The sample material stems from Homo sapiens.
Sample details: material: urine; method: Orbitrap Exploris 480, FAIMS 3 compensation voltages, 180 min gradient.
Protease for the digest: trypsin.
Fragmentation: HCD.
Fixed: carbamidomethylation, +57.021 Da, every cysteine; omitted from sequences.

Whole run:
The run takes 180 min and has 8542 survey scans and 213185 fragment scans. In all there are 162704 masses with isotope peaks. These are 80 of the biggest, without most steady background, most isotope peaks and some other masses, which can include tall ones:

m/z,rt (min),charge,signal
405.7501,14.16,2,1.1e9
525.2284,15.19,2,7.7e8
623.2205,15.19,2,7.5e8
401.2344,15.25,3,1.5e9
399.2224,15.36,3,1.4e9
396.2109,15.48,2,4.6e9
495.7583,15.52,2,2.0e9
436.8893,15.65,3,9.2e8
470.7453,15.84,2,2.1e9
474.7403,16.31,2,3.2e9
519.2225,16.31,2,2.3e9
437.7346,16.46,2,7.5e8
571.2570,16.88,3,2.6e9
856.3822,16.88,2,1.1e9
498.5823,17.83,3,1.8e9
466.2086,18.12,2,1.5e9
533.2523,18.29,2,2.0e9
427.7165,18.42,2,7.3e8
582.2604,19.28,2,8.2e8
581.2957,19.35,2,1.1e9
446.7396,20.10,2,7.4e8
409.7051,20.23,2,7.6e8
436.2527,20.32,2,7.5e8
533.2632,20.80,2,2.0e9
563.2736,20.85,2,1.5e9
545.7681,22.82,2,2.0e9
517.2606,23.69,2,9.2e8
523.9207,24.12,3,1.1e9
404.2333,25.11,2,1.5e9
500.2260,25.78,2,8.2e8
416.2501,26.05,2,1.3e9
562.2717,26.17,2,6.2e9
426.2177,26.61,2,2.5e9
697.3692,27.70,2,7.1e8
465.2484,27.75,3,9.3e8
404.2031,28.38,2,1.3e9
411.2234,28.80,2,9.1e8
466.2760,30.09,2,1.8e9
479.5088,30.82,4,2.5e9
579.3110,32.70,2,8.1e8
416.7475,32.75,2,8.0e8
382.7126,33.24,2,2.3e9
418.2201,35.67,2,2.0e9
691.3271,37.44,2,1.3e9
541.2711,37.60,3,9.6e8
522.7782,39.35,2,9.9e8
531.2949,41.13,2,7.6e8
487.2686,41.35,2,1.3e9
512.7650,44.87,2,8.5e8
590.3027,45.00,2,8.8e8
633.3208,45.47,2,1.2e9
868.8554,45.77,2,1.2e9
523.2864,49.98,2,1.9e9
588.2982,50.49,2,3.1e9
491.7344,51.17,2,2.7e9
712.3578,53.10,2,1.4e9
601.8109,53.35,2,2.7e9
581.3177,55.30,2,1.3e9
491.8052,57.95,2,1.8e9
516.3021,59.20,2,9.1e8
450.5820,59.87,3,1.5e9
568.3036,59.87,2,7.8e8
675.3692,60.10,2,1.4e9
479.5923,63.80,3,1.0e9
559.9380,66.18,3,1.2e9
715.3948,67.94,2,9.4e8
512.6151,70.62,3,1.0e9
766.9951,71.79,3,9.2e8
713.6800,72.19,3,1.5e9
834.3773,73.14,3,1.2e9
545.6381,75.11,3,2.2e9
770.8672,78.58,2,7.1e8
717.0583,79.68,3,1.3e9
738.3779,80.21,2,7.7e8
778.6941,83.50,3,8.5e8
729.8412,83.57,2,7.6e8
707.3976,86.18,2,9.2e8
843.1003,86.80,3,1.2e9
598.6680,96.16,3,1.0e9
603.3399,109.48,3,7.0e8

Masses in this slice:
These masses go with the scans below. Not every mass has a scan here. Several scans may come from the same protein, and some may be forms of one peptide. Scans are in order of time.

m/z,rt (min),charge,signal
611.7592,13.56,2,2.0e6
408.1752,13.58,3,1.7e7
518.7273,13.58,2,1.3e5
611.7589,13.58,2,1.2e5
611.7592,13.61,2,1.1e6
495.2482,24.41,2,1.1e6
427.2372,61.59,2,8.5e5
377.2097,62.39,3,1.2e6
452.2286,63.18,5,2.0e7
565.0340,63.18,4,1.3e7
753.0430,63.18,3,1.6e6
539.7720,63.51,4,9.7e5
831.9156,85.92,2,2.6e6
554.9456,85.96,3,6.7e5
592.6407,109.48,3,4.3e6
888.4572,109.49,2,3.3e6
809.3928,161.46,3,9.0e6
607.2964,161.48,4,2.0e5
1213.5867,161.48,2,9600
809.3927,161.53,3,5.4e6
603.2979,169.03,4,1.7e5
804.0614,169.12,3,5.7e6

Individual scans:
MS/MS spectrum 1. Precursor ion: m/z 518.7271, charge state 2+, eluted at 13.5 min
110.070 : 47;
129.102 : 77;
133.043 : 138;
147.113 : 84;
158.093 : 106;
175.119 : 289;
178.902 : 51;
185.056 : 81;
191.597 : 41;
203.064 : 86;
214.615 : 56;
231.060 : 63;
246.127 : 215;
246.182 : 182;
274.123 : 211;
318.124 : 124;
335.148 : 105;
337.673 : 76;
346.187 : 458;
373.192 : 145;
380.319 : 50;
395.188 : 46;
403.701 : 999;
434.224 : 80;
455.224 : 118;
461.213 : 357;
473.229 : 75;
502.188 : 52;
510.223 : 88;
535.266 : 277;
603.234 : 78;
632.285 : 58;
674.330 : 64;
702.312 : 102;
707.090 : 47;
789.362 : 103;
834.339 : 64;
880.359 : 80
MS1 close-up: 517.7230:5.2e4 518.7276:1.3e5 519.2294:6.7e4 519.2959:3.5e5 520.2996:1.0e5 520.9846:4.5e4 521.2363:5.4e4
Fragment ions:
* 403.70 = y6^2+
* 346.19 = y5^2+
* 461.21 = y7^2+
* 175.12 = y1
* 535.27 = y4
* 133.04 = imm C(cam)
* 318.12 = y2-NH3
* 158.09 = y1-NH3
* 335.15 = y2
* 789.36 = y6-NH3
* 702.31 = b6
* 203.06 = a2
* 434.22 = y3
* 603.23 = b5
* 337.67 = y5-NH3^2+
* 674.33 = y5-NH3
* 231.06 = b2
* 502.19 = b4
* 395.19 = y6-NH3^2+
Putative IDs:
#1 DDDRTVCR [confident]

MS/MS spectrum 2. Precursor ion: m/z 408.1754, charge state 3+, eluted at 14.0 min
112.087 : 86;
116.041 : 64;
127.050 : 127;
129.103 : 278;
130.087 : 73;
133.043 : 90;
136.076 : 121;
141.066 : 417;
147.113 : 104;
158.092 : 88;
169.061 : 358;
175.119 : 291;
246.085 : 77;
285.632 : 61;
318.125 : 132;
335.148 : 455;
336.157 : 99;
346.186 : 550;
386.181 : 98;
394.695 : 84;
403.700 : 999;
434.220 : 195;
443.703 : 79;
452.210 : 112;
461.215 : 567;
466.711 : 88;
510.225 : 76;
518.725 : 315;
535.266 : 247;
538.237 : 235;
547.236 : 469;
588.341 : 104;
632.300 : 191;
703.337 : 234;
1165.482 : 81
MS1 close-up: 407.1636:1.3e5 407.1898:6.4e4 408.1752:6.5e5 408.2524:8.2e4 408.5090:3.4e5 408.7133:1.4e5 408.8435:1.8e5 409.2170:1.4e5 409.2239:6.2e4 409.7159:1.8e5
Against scan 1, this peptide measures about 186.06 Da heavier. The two peak together, so the shorter may have broken off the longer in the ion source. Recurring here: that scan's y1, y2, y3, y4, y5^2+, y6^2+ and y7^2+.
Fragment ions:
* 403.70 = y6^2+
* 461.22 = y7^2+
* 346.19 = y5^2+
* 547.24 = y9^2+
* 335.15 = y2
* 169.06 = b2-H2O
* 518.73 = y8^2+
* 175.12 = y1
* 535.27 = y4
* 538.24 = y9-H2O^2+
* 434.22 = y3
* 318.13 = y2-NH3
* 452.21 = y7-H2O^2+
* 133.04 = imm C(cam)
* 158.09 = y1-NH3
* 112.09 = imm R-NH3
* 394.70 = y6-H2O^2+
Putative IDs:
#1 EGDDDRTVCR [confident]

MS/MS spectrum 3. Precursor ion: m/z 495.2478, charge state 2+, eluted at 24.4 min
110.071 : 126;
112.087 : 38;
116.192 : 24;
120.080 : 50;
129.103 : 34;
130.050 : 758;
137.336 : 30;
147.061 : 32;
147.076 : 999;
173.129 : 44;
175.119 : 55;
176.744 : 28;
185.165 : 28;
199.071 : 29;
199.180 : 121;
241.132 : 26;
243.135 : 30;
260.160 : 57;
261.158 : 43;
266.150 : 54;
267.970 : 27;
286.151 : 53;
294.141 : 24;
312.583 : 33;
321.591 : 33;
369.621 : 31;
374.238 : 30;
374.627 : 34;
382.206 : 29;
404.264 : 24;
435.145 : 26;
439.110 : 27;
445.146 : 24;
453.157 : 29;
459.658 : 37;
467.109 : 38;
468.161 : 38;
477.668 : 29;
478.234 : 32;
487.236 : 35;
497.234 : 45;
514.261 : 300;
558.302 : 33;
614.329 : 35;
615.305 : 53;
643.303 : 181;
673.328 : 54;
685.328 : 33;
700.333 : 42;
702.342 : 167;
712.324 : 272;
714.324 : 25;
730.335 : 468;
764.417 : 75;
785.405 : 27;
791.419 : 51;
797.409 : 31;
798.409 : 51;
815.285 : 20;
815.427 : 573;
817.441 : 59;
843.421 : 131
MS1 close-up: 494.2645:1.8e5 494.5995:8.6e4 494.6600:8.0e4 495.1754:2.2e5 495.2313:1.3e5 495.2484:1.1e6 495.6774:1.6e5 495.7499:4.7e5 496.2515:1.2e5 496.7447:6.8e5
Fragment ions:
* 147.08 = y1
* 130.05 = y1-NH3
* 815.43 = a7
* 730.34 = b6
* 514.26 = b4
* 712.32 = b6-H2O
* 643.30 = b5
* 702.34 = a6
* 843.42 = b7
* 260.16 = y2
* 286.15 = b2
* 615.31 = a5
* 497.23 = b4-NH3
* 112.09 = imm R-NH3
* 243.14 = y2-NH3
* 382.21 = b3-NH3
Putative IDs:
#1 RELDESLQ [confident]

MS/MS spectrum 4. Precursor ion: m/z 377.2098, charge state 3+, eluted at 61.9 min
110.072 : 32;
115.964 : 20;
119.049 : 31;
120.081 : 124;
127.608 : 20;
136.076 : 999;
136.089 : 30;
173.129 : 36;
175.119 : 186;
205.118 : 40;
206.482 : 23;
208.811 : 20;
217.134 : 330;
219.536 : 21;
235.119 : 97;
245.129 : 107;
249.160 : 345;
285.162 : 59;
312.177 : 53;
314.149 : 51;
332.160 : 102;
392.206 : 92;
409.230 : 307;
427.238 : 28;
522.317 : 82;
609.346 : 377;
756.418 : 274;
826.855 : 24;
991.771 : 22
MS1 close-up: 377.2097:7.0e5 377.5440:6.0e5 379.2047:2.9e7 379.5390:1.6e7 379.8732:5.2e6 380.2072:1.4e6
Fragment ions:
* 136.08 = imm Y
* 609.35 = y5
* 249.16 = a2
* 217.13 = internal-PF-CO
* 409.23 = y3
* 756.42 = y6
* 175.12 = y1
* 120.08 = imm F
* 245.13 = internal-PF
* 332.16 = internal-PFS
* 235.12 = internal-PH
* 392.21 = y3-NH3
* 522.32 = y4
* 285.16 = y7^3+
* 312.18 = y2
* 314.15 = internal-PFS-H2O
* 205.12 = y3^2+
* 110.07 = imm H
* 427.24 = y7^2+
Putative IDs:
#1 YLPFSLPHR [confident]

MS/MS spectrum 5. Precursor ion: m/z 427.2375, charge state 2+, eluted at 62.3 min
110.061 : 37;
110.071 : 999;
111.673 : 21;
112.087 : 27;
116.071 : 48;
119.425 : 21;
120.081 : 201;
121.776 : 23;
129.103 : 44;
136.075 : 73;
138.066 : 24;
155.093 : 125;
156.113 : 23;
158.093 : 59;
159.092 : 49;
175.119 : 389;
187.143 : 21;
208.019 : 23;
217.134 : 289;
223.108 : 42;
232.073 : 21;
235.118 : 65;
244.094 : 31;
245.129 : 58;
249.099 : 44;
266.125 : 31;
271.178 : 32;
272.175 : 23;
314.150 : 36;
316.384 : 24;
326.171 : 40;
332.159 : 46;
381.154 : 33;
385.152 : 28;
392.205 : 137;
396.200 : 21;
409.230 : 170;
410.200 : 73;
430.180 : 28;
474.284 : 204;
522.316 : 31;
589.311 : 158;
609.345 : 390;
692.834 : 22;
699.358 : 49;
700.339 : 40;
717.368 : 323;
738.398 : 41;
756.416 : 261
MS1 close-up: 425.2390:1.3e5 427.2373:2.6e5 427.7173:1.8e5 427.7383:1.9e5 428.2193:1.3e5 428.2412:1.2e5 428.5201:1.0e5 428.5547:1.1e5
Against scan 4, this peptide measures about 276.15 Da lighter. Recurring here: that scan's y1, y3, y4, y5 and y6.
Fragment ions:
* 110.07 = imm H
* 609.35 = y5
* 175.12 = y1
* 217.13 = a2
* 756.42 = y6
* 120.08 = imm F
* 409.23 = y3
* 392.21 = y3-NH3
* 235.12 = internal-PH
* 158.09 = y1-NH3
* 245.13 = b2
* 332.16 = b3
* 738.40 = y6-H2O
* 314.15 = b3-H2O
* 522.32 = y4
* 112.09 = imm R-NH3
Putative IDs:
#1 PFSLPHR [confident]

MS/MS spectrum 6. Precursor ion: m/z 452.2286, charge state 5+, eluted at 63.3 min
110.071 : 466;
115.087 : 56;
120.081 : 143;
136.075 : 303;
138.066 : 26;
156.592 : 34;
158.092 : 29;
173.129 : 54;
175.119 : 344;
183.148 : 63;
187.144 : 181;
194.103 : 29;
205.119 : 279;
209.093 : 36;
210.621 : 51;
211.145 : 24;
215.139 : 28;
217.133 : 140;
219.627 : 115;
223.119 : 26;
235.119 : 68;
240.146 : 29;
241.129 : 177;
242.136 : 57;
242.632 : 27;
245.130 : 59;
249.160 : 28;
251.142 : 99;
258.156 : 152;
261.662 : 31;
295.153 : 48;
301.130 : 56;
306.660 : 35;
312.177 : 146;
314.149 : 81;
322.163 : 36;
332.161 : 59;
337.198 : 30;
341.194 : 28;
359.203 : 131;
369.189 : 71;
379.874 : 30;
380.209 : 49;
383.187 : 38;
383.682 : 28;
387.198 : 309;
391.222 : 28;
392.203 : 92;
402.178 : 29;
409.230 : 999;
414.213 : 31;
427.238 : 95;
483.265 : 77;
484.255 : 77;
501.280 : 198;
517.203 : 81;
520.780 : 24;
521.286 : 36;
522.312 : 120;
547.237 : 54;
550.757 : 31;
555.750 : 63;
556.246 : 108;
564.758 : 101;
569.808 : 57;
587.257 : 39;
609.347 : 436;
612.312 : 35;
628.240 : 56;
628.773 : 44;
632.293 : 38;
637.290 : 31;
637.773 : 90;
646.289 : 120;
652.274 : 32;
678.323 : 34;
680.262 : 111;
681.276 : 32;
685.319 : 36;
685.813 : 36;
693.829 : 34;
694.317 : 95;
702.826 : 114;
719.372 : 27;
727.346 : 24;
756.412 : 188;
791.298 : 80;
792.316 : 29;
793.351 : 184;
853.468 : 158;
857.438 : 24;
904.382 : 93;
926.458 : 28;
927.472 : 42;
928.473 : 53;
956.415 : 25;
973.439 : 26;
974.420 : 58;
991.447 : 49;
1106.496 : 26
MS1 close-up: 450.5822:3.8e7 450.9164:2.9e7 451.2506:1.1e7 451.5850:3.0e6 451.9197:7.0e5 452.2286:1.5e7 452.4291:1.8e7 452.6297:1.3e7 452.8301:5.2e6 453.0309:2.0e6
Relative to scan 4, this peptide measures about 1127.50 Da heavier. Shared peaks include that scan's y1, y2, y3, y3^2+, y4, y5, y6 and y7^2+.
Fragment ions:
* 409.23 = y3
* 110.07 = imm H
* 609.35 = y5
* 175.12 = y1
* 387.20 = b3
* 136.08 = imm Y
* 205.12 = y3^2+
* 756.41 = y6
* 241.13 = b2-NH3
* 853.47 = y7
* 258.16 = b2
* 312.18 = y2
* 120.08 = imm F
* 217.13 = internal-PF-CO
* 359.20 = a3
* 522.31 = y4
* 646.29 = b10^2+
* 702.83 = b11^2+
* 556.25 = b9-NH3^2+
* 564.76 = b9^2+
* 427.24 = y7^2+
* 694.32 = b11-NH3^2+
* 392.20 = y3-NH3
* 637.77 = b10-NH3^2+
* 314.15 = internal-PFS-H2O
* 517.20 = internal-DTYH
* 484.26 = b4
* 369.19 = b3-H2O
* 235.12 = internal-PH
* 183.15 = internal-LP-CO
* 555.75 = b9-H2O^2+
* 332.16 = internal-PFS
* 245.13 = internal-PF
* 974.42 = b8-NH3
* 301.13 = internal-YH
* 991.45 = b8
* 295.15 = y2-NH3
* 306.66 = b5^2+
* 612.31 = b5
* 156.59 = y2^2+
* 693.83 = b11-H2O^2+
* 414.21 = internal-HYL
* 637.29 = b10-H2O^2+
* 261.66 = y4^2+
* 240.15 = b2-H2O
* 158.09 = y1-NH3
* 194.10 = b3^2+
* 402.18 = internal-TYH
* 391.22 = y3-H2O
* 242.63 = b4^2+
* 973.44 = b8-H2O
* 727.35 = b6
* 211.15 = internal-LP
Putative IDs:
#1 TREPQDTYHYLPFSLPHR [confident]

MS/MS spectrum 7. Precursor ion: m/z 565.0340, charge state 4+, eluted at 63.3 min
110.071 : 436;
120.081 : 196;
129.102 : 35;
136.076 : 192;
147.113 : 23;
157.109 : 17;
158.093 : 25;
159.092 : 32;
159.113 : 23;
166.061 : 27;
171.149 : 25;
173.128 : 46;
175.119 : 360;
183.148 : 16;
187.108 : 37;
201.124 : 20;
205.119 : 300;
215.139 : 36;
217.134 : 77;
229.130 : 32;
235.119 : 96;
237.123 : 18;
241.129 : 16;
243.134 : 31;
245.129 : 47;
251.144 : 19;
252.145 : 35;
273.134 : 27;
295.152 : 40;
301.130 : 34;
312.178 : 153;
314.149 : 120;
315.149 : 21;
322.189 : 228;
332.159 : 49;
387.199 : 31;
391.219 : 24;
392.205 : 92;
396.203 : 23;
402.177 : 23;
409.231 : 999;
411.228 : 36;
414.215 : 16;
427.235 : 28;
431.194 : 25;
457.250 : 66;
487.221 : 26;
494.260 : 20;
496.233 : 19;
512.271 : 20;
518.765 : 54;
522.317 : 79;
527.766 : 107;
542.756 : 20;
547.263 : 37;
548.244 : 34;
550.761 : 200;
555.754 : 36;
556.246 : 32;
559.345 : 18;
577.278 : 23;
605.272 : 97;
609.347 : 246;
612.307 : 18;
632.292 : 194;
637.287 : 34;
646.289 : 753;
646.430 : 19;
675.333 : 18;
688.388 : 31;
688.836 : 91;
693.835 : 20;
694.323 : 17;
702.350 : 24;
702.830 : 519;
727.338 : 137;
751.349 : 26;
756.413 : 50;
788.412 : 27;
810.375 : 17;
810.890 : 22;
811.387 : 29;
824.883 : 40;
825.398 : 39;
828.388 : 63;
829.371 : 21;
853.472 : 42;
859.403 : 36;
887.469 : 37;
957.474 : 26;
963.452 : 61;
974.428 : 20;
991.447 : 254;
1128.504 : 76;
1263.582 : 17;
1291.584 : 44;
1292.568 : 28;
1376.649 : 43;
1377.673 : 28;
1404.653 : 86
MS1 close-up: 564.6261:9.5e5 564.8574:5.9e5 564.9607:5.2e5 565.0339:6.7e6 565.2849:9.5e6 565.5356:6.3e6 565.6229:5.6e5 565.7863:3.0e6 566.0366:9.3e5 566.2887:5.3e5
Same neutral mass as scan 6, at another charge and at about the same time. Recurring here: that scan's y2, y3, y3^2+, y4, y5, y6, y7 and y7^2+.
Fragment ions:
* 409.23 = y3
* 646.29 = b10^2+
* 702.83 = b11^2+
* 110.07 = imm H
* 175.12 = y1
* 205.12 = y3^2+
* 991.45 = b8
* 609.35 = y5
* 120.08 = imm F
* 136.08 = imm Y
* 312.18 = y2
* 727.34 = b6
* 314.15 = internal-PFS-H2O
* 235.12 = internal-PH
* 392.21 = y3-NH3
* 1404.65 = b11
* 522.32 = y4
* 217.13 = internal-PF-CO
* 1128.50 = b9
* 828.39 = b7
* 963.45 = a8
* 756.41 = y6
* 332.16 = internal-PFS
* 245.13 = internal-PF
* 173.13 = internal-SL-CO
* 1291.58 = b10
* 853.47 = y7
* 295.15 = y2-NH3
* 824.88 = b13^2+
* 555.75 = b9-H2O^2+
* 859.40 = b14-H2O^2+
* 301.13 = internal-YH
* 637.29 = b10-H2O^2+
* 556.25 = b9-NH3^2+
* 387.20 = b3
* 427.24 = y7^2+
* 273.13 = internal-YH-CO
* 751.35 = b12^2+
* 487.22 = b8-H2O^2+
* 158.09 = y1-NH3
* 431.19 = b10^3+
* 391.22 = y3-H2O
* 577.28 = internal-YHYL
* 402.18 = internal-TYH
* 201.12 = internal-SL
* 974.43 = b8-NH3
* 693.84 = b11-H2O^2+
* 496.23 = b8^2+
* 612.31 = b5
* 1263.58 = a10
* 810.38 = b7-H2O
* 694.32 = b11-NH3^2+
* 157.11 = y1-H2O
* 241.13 = b2-NH3
* 414.22 = internal-HYL
Putative IDs:
#1 TREPQDTYHYLPFSLPHR [confident]

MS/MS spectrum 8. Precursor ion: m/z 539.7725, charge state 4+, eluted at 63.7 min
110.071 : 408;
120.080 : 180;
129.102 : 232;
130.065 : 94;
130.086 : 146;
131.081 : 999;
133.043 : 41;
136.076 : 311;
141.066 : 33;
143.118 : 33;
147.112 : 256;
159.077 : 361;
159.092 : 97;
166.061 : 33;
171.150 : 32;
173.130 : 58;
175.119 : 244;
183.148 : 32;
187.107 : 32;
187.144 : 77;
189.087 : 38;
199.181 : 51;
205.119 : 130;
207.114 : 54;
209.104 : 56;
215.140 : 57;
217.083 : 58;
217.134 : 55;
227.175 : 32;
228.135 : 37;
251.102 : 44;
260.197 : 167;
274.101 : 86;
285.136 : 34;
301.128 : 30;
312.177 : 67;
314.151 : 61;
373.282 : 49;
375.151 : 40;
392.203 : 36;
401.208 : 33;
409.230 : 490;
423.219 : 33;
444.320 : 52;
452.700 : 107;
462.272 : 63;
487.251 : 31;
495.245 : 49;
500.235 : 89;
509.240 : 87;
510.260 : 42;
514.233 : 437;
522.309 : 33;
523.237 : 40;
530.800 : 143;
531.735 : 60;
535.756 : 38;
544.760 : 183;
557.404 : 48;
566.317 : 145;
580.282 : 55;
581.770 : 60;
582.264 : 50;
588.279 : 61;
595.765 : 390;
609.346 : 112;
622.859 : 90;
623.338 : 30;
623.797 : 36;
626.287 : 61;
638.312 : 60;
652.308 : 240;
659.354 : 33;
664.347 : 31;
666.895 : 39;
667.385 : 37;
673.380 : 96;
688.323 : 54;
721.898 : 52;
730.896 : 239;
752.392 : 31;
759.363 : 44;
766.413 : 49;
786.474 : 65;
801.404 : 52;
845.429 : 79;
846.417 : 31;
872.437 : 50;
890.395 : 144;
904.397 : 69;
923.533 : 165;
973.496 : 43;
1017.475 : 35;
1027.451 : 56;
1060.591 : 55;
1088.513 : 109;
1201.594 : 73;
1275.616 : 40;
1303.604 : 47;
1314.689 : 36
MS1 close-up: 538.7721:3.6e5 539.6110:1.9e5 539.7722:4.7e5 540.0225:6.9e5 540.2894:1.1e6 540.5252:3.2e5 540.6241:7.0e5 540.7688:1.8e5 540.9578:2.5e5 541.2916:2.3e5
Compared with scan 6, the neutral mass is about 101.05 Da lighter. The peaks in common include that scan's y1, y2, y3, y3^2+, y4 and y5. Shifted by that mass, divided by the ion's charge: scan 6's b6 to 626.29 (b5 here), b8 to 890.40 (b7 here), b9^2+ to 514.23 (b8^2+ here), b10^2+ to 595.77 (b9^2+ here), b11^2+ to 652.31 (b10^2+ here).
Fragment ions:
* 409.23 = y3
* 514.23 = b8^2+
* 110.07 = imm H
* 595.77 = b9^2+
* 136.08 = imm Y
* 175.12 = y1
* 652.31 = b10^2+
* 120.08 = imm F
* 890.40 = b7
* 205.12 = y3^2+
* 609.35 = y5
* 312.18 = y2
* 626.29 = b5
* 1027.45 = b8
* 1303.60 = b10
* 1275.62 = a10
* 392.20 = y3-NH3
* 522.31 = y4
Putative IDs:
#1 REPQDTYHYLPFSLPHR [confident]

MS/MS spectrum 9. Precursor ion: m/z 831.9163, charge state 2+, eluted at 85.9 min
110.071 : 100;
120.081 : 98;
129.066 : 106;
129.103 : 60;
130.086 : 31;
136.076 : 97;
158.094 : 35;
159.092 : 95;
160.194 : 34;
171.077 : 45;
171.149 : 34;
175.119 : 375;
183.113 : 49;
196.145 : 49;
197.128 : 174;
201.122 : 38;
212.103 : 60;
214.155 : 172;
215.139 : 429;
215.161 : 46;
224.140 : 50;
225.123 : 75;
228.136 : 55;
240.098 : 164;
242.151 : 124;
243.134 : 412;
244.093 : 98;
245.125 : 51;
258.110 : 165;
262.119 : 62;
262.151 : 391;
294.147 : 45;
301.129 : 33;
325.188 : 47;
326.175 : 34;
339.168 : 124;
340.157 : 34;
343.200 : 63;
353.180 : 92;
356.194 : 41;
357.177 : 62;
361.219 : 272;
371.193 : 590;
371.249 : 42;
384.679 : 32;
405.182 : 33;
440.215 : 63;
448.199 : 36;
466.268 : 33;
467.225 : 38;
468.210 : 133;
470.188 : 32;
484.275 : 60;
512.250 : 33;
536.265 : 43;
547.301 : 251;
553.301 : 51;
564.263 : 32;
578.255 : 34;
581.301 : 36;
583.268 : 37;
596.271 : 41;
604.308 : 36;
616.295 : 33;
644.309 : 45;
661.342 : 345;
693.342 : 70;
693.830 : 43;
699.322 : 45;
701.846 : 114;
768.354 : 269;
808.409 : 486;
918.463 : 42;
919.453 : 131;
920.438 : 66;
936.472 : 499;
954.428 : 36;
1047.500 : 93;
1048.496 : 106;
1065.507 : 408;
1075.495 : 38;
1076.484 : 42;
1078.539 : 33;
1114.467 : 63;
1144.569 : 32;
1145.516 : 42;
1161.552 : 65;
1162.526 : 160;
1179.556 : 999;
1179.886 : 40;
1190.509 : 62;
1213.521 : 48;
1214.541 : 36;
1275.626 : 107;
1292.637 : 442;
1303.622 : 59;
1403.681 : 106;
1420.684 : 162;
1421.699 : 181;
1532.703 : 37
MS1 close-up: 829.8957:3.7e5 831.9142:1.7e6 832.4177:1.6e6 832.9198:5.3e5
Fragment ions:
* 1179.56 = y9
* 371.19 = b3
* 936.47 = y7
* 808.41 = y6
* 1292.64 = y10
* 215.14 = a2
* 243.13 = b2
* 1065.51 = y8
* 262.15 = y2
* 175.12 = y1
* 661.34 = y5
* 361.22 = y3
* 547.30 = y4
* 1421.70 = y11 isotope
* 214.16 = internal-QL-CO
* 258.11 = internal-EQ
* 240.10 = internal-EQ-H2O
* 1420.68 = y11
* 1162.53 = y9-NH3
* 242.15 = internal-QL
* 339.17 = internal-LNE-H2O
* 701.85 = y11-H2O^2+
* 1403.68 = y11-NH3
* 1048.50 = y8-H2O isotope
* 244.09 = internal-NE
* 120.08 = imm F
* 159.09 = imm W
* 1047.50 = y8-H2O
* 353.18 = b3-H2O
* 225.12 = b2-H2O
* 1161.55 = y9-H2O
* 343.20 = a3
* 357.18 = internal-LNE
* 262.12 = internal-FN
* 484.28 = b4
* 228.14 = internal-LN
* 245.13 = y2-NH3
* 644.31 = y5-NH3
* 918.46 = y7-H2O
* 356.19 = internal-QLN
* 1532.70 = y12-NH3
* 448.20 = internal-FNW
* 158.09 = y1-NH3
* 301.13 = internal-NW
* 466.27 = b4-H2O
Putative IDs:
#1 LEQLNEQFNWVSR [confident]

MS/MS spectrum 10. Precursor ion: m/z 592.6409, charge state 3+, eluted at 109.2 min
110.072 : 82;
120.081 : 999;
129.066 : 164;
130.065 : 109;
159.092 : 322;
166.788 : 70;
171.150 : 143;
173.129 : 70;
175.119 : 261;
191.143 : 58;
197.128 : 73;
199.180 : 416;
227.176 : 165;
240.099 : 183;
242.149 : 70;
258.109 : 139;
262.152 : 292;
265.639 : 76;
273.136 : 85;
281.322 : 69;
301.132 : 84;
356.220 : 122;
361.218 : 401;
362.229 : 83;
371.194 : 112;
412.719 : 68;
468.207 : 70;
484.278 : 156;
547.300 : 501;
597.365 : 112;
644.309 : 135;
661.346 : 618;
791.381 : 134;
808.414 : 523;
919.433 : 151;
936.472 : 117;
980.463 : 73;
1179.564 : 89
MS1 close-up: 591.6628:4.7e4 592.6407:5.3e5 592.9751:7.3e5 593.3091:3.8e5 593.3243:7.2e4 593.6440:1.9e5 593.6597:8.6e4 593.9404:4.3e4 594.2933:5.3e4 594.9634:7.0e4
Compared with scan 9, the neutral mass is about 113.08 Da heavier. The peaks in common include that scan's y1, y2, y3, y4, y5, y6, y7 and y9. Moved by the same mass: scan 9's b2 to 356.22 (b3 here), b3 to 484.28 (b4 here), b4 to 597.37 (b5 here).
Fragment ions:
* 120.08 = imm F
* 661.35 = y5
* 808.41 = y6
* 547.30 = y4
* 199.18 = a2
* 361.22 = y3
* 159.09 = imm W
* 262.15 = y2
* 175.12 = y1
* 240.10 = internal-EQ-H2O
* 227.18 = b2
* 484.28 = b4
* 258.11 = internal-EQ
* 791.38 = y6-NH3
* 356.22 = b3
* 936.47 = y7
* 371.19 = internal-LEQ
* 597.37 = b5
* 1179.56 = y9
* 273.14 = internal-NW-CO
* 301.13 = internal-NW
* 265.64 = y4-NH3^2+
* 242.15 = internal-QL
Putative IDs:
#1 LLEQLNEQFNWVSR [confident]

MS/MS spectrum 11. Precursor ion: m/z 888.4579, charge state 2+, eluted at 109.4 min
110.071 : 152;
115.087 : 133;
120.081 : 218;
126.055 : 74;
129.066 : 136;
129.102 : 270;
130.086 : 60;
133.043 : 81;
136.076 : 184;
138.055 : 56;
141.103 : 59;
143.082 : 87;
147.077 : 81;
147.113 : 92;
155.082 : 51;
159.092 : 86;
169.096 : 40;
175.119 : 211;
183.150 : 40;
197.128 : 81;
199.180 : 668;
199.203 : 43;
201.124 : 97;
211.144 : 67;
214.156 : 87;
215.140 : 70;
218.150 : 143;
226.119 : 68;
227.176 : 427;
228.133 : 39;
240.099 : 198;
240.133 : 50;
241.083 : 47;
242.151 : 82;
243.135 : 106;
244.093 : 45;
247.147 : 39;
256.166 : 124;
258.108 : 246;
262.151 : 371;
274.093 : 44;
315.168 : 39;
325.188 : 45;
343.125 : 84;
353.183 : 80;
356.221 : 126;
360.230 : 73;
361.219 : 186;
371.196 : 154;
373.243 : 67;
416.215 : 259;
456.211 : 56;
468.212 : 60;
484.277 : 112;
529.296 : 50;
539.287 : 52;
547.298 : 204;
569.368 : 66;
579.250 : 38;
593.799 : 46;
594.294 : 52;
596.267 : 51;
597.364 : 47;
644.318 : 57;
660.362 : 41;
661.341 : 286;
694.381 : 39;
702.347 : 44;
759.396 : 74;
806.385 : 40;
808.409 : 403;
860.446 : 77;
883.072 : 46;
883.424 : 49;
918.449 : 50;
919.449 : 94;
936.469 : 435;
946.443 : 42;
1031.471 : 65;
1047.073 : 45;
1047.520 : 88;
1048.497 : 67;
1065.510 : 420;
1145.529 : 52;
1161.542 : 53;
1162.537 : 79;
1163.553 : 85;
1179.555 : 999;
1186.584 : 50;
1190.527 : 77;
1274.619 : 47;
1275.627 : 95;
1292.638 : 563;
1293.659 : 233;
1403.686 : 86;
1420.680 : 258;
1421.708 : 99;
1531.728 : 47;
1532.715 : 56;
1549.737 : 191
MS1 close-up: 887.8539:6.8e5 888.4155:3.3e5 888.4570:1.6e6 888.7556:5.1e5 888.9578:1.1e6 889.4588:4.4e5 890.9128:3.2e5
The same neutral mass as scan 10, in a different charge state and at about the same time. The peaks in common include that scan's y1, y2, y3, y4, y5, y6, y7 and y9.
Fragment ions:
* 1179.56 = y9
* 199.18 = a2
* 1292.64 = y10
* 936.47 = y7
* 227.18 = b2
* 1065.51 = y8
* 808.41 = y6
* 262.15 = y2
* 661.34 = y5
* 258.11 = internal-EQ
* 120.08 = imm F
* 175.12 = y1
* 547.30 = y4
* 240.10 = internal-EQ-H2O
* 1549.74 = y12
* 361.22 = y3
* 371.20 = internal-LEQ
* 356.22 = b3
* 484.28 = b4
* 243.14 = internal-LE
* 919.45 = y7-NH3
* 214.16 = internal-QL-CO
* 159.09 = imm W
* 242.15 = internal-QL
* 353.18 = internal-LEQ-H2O
* 1162.54 = y9-NH3
* 215.14 = internal-LE-CO
* 569.37 = a5
* 644.32 = y5-NH3
* 1532.72 = y12-NH3
* 1161.54 = y9-H2O
* 1531.73 = y12-H2O
* 597.36 = b5
* 1274.62 = y10-H2O
* 244.09 = internal-NE
* 228.13 = internal-LN
* 694.38 = b6-NH3
Putative IDs:
#1 LLEQLNEQFNWVSR [confident]

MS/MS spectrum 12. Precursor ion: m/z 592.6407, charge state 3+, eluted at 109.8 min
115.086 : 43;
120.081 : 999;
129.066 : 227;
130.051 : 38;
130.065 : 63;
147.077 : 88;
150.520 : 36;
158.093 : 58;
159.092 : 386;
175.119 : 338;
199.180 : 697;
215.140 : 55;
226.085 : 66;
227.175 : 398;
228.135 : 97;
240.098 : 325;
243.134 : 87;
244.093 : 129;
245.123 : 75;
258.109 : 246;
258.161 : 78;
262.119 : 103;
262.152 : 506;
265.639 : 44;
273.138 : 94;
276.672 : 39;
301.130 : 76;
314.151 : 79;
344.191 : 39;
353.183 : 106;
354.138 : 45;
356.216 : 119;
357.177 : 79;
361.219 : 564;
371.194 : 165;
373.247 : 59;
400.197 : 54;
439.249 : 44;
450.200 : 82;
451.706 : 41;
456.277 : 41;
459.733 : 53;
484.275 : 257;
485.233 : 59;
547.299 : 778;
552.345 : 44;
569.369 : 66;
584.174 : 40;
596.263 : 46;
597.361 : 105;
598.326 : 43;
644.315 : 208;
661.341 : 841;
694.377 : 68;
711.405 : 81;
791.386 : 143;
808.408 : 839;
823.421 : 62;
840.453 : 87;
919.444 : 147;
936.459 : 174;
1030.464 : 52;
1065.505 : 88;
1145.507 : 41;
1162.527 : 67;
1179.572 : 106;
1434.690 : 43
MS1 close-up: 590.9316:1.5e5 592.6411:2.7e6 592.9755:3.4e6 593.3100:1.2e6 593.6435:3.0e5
The same precursor as scan 10. Shared peaks include that scan's b5, y1, y2, y3, y4, y5, y6 and y7.
Fragment ions:
* 120.08 = imm F
* 661.34 = y5
* 808.41 = y6
* 547.30 = y4
* 199.18 = a2
* 361.22 = y3
* 262.15 = y2
* 227.18 = b2
* 159.09 = imm W
* 175.12 = y1
* 240.10 = internal-EQ-H2O
* 484.28 = b4
* 258.11 = internal-EQ
* 644.32 = y5-NH3
* 936.46 = y7
* 371.19 = internal-LEQ
* 919.44 = y7-NH3
* 791.39 = y6-NH3
* 244.09 = internal-NE
* 356.22 = b3
* 353.18 = internal-LEQ-H2O
* 597.36 = b5
* 262.12 = internal-FN
* 228.14 = internal-LN
* 1065.51 = y8
* 840.45 = b7
* 243.13 = internal-LE
* 711.41 = b6
* 357.18 = internal-LNE
* 301.13 = internal-NW
* 245.12 = y2-NH3
* 694.38 = b6-NH3
* 1162.53 = y9-NH3
* 569.37 = a5
* 823.42 = b7-NH3
* 485.23 = internal-EQLN
* 158.09 = y1-NH3
* 215.14 = internal-LE-CO
* 400.20 = internal-NWV
* 459.73 = y7-H2O^2+
* 265.64 = y4-NH3^2+
* 344.19 = y3-NH3
Putative IDs:
#1 LLEQLNEQFNWVSR [confident]

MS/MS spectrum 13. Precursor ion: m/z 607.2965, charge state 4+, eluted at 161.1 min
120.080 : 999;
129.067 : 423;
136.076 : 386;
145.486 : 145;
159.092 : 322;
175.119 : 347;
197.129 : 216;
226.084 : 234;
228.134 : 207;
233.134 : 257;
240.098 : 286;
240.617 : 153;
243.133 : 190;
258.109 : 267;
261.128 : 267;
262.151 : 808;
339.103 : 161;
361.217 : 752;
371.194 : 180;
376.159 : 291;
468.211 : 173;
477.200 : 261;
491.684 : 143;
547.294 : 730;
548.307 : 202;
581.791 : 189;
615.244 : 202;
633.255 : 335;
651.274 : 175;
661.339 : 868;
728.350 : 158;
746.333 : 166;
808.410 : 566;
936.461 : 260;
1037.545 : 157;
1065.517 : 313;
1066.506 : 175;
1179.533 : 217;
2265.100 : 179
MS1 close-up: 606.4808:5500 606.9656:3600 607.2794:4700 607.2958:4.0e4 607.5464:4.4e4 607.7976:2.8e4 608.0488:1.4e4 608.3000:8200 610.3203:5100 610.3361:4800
Relative to scan 11, the neutral mass is about 650.26 Da heavier. Recurring here: scan 11's y2, y3, y4, y5, y6, y7, y8 and y9.
Fragment ions:
* 120.08 = imm F
* 661.34 = y5
* 262.15 = y2
* 361.22 = y3
* 547.29 = y4
* 808.41 = y6
* 175.12 = y1
* 633.26 = b6-H2O
* 159.09 = imm W
* 1065.52 = y8
* 376.16 = b3
* 240.10 = internal-EQ-H2O
* 258.11 = internal-EQ
* 261.13 = b2
* 477.20 = b4
* 936.46 = y7
* 233.13 = a2
* 1179.53 = y9
* 197.13 = b2-CH4SO
* 228.13 = internal-LN
* 243.13 = internal-LE
* 371.19 = internal-LEQ
* 651.27 = b6
* 746.33 = b7-H2O
Putative IDs:
#1 M[+15.9949]LN[+0.9840]TSSLLEQLNEQFNWVSR [confident]

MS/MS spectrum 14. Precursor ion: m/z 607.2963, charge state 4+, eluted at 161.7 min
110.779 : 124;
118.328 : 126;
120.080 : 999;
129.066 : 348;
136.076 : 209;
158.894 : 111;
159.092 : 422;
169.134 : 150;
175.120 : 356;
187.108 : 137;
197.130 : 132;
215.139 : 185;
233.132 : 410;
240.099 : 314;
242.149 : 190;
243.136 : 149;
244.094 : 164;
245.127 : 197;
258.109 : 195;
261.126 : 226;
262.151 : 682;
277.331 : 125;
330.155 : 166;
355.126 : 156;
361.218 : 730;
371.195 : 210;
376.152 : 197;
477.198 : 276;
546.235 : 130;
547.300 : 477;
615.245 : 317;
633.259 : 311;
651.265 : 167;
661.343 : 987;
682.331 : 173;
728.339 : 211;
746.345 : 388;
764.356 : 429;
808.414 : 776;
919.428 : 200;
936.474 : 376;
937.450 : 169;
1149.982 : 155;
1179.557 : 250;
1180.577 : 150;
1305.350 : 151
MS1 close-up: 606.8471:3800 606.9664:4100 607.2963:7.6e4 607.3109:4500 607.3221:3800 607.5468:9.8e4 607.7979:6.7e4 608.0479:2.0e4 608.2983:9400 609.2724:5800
The same precursor as scan 13. The peaks in common include scan 13's y1, y2, y3, y4, y5, y6, y7 and y9.
Fragment ions:
* 120.08 = imm F
* 661.34 = y5
* 808.41 = y6
* 361.22 = y3
* 262.15 = y2
* 547.30 = y4
* 764.36 = b7
* 159.09 = imm W
* 233.13 = a2
* 746.35 = b7-H2O
* 936.47 = y7
* 175.12 = y1
* 240.10 = internal-EQ-H2O
* 633.26 = b6-H2O
* 477.20 = b4
* 1179.56 = y9
* 261.13 = b2
* 371.20 = internal-LEQ
* 919.43 = y7-NH3
* 245.13 = y2-NH3
* 376.15 = b3
* 258.11 = internal-EQ
* 242.15 = internal-QL
* 215.14 = internal-LE-CO
* 651.27 = b6
* 244.09 = internal-NE
* 243.14 = internal-LE
* 187.11 = internal-VS
* 197.13 = b2-CH4SO
Putative IDs:
#1 M[+15.9949]LN[+0.9840]TSSLLEQLNEQFNWVSR [confident]

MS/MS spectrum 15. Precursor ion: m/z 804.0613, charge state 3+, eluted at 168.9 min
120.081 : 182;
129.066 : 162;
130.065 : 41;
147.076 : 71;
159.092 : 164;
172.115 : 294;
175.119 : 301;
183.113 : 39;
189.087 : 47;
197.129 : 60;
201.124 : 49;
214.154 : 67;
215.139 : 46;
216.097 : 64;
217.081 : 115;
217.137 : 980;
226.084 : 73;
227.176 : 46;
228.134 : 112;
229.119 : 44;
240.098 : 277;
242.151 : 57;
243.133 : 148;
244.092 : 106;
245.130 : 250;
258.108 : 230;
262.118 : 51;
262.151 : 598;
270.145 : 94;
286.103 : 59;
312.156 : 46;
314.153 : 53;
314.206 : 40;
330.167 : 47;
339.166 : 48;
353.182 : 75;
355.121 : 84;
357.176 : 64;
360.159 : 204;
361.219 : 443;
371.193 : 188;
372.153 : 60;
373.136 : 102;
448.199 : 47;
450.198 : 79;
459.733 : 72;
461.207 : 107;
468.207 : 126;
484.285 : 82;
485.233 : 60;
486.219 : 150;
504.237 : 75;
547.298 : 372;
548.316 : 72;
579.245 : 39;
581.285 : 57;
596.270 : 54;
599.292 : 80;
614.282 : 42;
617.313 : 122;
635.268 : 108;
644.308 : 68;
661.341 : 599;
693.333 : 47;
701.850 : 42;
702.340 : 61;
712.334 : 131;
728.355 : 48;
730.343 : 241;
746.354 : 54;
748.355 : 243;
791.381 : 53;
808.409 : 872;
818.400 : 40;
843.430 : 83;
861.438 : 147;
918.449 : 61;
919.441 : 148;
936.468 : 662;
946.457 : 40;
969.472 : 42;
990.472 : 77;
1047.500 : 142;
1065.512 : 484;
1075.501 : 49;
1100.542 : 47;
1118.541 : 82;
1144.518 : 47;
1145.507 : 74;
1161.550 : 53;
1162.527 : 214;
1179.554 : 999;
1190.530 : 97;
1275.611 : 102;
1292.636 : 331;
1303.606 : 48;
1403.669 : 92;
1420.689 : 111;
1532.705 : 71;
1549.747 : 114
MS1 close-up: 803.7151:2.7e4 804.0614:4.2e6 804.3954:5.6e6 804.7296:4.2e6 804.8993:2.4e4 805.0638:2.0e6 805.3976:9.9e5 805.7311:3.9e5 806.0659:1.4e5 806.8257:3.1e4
Against scan 14, the neutral mass is about 15.99 Da lighter. Recurring here: scan 14's y1, y2, y3, y4, y5, y6, y7 and y9. Shifted by that mass: scan 14's b2 to 245.13, b3 to 360.16, b4 to 461.21, b6 to 635.27, b7 to 748.36.
Fragment ions:
* 1179.55 = y9
* 217.14 = a2
* 808.41 = y6
* 936.47 = y7
* 661.34 = y5
* 262.15 = y2
* 1065.51 = y8
* 361.22 = y3
* 547.30 = y4
* 1292.64 = y10
* 175.12 = y1
* 240.10 = internal-EQ-H2O
* 245.13 = b2
* 748.36 = b7
* 730.34 = b7-H2O
* 258.11 = internal-EQ
* 1162.53 = y9-NH3
* 360.16 = b3
* 371.19 = internal-LEQ
* 120.08 = imm F
* 159.09 = imm W
* 243.13 = internal-LE
* 919.44 = y7-NH3
* 861.44 = b8
* 1047.50 = y8-H2O
* 217.08 = internal-N[+0.9840]T
* 1549.75 = y12
* 228.13 = internal-LN
* 1420.69 = y11
* 635.27 = b6
* 461.21 = b4
* 244.09 = internal-NE
* 1275.61 = y10-NH3
* 1403.67 = y11-NH3
* 843.43 = b8-H2O
* 1118.54 = b10
* 990.47 = b9
* 353.18 = internal-LEQ-H2O
* 226.08 = internal-NE-H2O
* 459.73 = y7-H2O^2+
* 1532.71 = y12-NH3
* 644.31 = y5-NH3
* 214.15 = internal-QL-CO
* 357.18 = internal-LNE
* 216.10 = internal-NE-CO
* 918.45 = y7-H2O
* 702.34 = y11-NH3^2+
* 485.23 = internal-EQLN
* 372.15 = internal-NEQ
* 242.15 = internal-QL
* 791.38 = y6-NH3
* 1161.55 = y9-H2O
* 262.12 = internal-FN
* 201.12 = internal-SL
* 339.17 = internal-LNE-H2O
* 448.20 = internal-FNW
* 330.17 = internal-LN[+0.9840]T
* 189.09 = internal-TS
* 215.14 = internal-LE-CO
* 312.16 = internal-LN[+0.9840]T-H2O
* 227.18 = internal-LL
* 229.12 = internal-LN[+0.9840]
* 701.85 = y11-H2O^2+
* 314.21 = internal-SLL
* 183.11 = internal-SL-H2O
Putative IDs:
#1 MLN[+0.9840]TSSLLEQLNEQFNWVSR [confident]

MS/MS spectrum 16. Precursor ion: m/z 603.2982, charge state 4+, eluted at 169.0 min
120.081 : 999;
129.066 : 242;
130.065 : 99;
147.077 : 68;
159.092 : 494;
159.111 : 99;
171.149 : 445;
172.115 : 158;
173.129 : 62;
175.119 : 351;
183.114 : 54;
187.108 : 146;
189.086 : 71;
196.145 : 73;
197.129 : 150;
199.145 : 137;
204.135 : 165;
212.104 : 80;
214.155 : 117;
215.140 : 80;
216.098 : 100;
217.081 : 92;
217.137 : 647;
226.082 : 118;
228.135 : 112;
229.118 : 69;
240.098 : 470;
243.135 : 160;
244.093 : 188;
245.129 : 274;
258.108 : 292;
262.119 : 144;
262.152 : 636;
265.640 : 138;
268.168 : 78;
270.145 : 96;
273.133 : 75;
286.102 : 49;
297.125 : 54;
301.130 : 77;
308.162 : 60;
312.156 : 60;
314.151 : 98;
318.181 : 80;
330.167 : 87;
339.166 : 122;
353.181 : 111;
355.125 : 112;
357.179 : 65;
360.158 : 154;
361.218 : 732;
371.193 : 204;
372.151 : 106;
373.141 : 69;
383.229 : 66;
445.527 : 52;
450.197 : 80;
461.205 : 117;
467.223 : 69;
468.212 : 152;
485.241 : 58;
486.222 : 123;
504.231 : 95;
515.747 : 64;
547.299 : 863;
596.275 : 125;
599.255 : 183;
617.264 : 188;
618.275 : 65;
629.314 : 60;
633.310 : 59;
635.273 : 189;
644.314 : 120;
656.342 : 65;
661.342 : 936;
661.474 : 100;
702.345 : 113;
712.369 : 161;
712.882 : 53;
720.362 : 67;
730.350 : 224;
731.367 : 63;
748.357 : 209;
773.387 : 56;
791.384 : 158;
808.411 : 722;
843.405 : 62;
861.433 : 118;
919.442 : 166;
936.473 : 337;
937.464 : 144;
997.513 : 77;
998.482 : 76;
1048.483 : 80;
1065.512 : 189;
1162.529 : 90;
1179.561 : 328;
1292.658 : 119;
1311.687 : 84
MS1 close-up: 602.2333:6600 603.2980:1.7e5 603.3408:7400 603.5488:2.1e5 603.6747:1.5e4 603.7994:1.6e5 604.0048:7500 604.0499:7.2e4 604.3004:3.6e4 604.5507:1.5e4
Same neutral mass as scan 15, at another charge and at about the same time. The peaks in common include scan 15's y3, y4, y5, y6, y7, y8, y9 and y10.
Fragment ions:
* 120.08 = imm F
* 661.34 = y5
* 547.30 = y4
* 361.22 = y3
* 808.41 = y6
* 217.14 = a2
* 262.15 = y2
* 159.09 = imm W
* 240.10 = internal-EQ-H2O
* 175.12 = y1
* 936.47 = y7
* 1179.56 = y9
* 258.11 = internal-EQ
* 245.13 = b2
* 730.35 = b7-H2O
* 748.36 = b7
* 371.19 = internal-LEQ
* 635.27 = b6
* 1065.51 = y8
* 617.26 = b6-H2O
* 244.09 = internal-NE
* 919.44 = y7-NH3
* 243.14 = internal-LE
* 791.38 = y6-NH3
* 360.16 = b3
* 187.11 = internal-VS
* 262.12 = internal-FN
* 265.64 = y4-NH3^2+
* 339.17 = internal-LNE-H2O
* 644.31 = y5-NH3
* 1292.66 = y10
* 226.08 = internal-NE-H2O
* 861.43 = b8
* 461.21 = b4
* 702.35 = y11-NH3^2+
* 228.14 = internal-LN
* 353.18 = internal-LEQ-H2O
* 372.15 = internal-NEQ
* 216.10 = internal-NE-CO
* 159.11 = internal-VS-CO
* 217.08 = internal-N[+0.9840]T
* 1162.53 = y9-NH3
* 330.17 = internal-LN[+0.9840]T
* 215.14 = internal-LE-CO
* 1048.48 = y8-NH3
* 301.13 = internal-NW
* 273.13 = internal-NW-CO
* 189.09 = internal-TS
* 229.12 = internal-LN[+0.9840]
* 720.36 = a7
* 357.18 = internal-LNE
* 312.16 = internal-LN[+0.9840]T-H2O
Putative IDs:
#1 MLN[+0.9840]TSSLLEQLNEQFNWVSR [confident]

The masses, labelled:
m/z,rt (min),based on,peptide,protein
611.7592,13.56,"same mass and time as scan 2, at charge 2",EGDDDRTVCR,CLU
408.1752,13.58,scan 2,EGDDDRTVCR,CLU
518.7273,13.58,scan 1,DDDRTVCR,CLU
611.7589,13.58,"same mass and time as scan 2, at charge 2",EGDDDRTVCR,CLU
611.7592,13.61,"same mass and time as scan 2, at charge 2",EGDDDRTVCR,CLU
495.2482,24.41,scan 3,RELDESLQ,CLU
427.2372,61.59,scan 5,PFSLPHR,CLU
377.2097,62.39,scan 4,YLPFSLPHR,CLU
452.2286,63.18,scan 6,TREPQDTYHYLPFSLPHR,CLU
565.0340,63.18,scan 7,TREPQDTYHYLPFSLPHR,CLU
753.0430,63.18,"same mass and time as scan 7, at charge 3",TREPQDTYHYLPFSLPHR,CLU
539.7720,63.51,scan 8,REPQDTYHYLPFSLPHR,CLU
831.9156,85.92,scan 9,LEQLNEQFNWVSR,CLU
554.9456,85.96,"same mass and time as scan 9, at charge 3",LEQLNEQFNWVSR,CLU
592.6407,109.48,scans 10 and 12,LLEQLNEQFNWVSR,CLU
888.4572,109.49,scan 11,LLEQLNEQFNWVSR,CLU
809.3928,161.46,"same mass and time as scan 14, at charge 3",M[+15.9949]LN[+0.9840]TSSLLEQLNEQFNWVSR,CLU
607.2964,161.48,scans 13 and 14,M[+15.9949]LN[+0.9840]TSSLLEQLNEQFNWVSR,CLU
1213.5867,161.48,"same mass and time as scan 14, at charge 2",M[+15.9949]LN[+0.9840]TSSLLEQLNEQFNWVSR,CLU
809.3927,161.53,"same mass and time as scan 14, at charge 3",M[+15.9949]LN[+0.9840]TSSLLEQLNEQFNWVSR,CLU
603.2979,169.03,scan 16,MLN[+0.9840]TSSLLEQLNEQFNWVSR,CLU
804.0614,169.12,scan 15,MLN[+0.9840]TSSLLEQLNEQFNWVSR,CLU

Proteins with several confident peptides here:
- Scans 1, 2, 3, 4, 5, 6, 7, 8, 9, 10, 11, 12, 13, 14, 15 and 16: 10 peptides of Clusterin (CLU, P10909). These scans cover residues 197-214, 277-286, 325-332 and 352-371 of its 449 residues.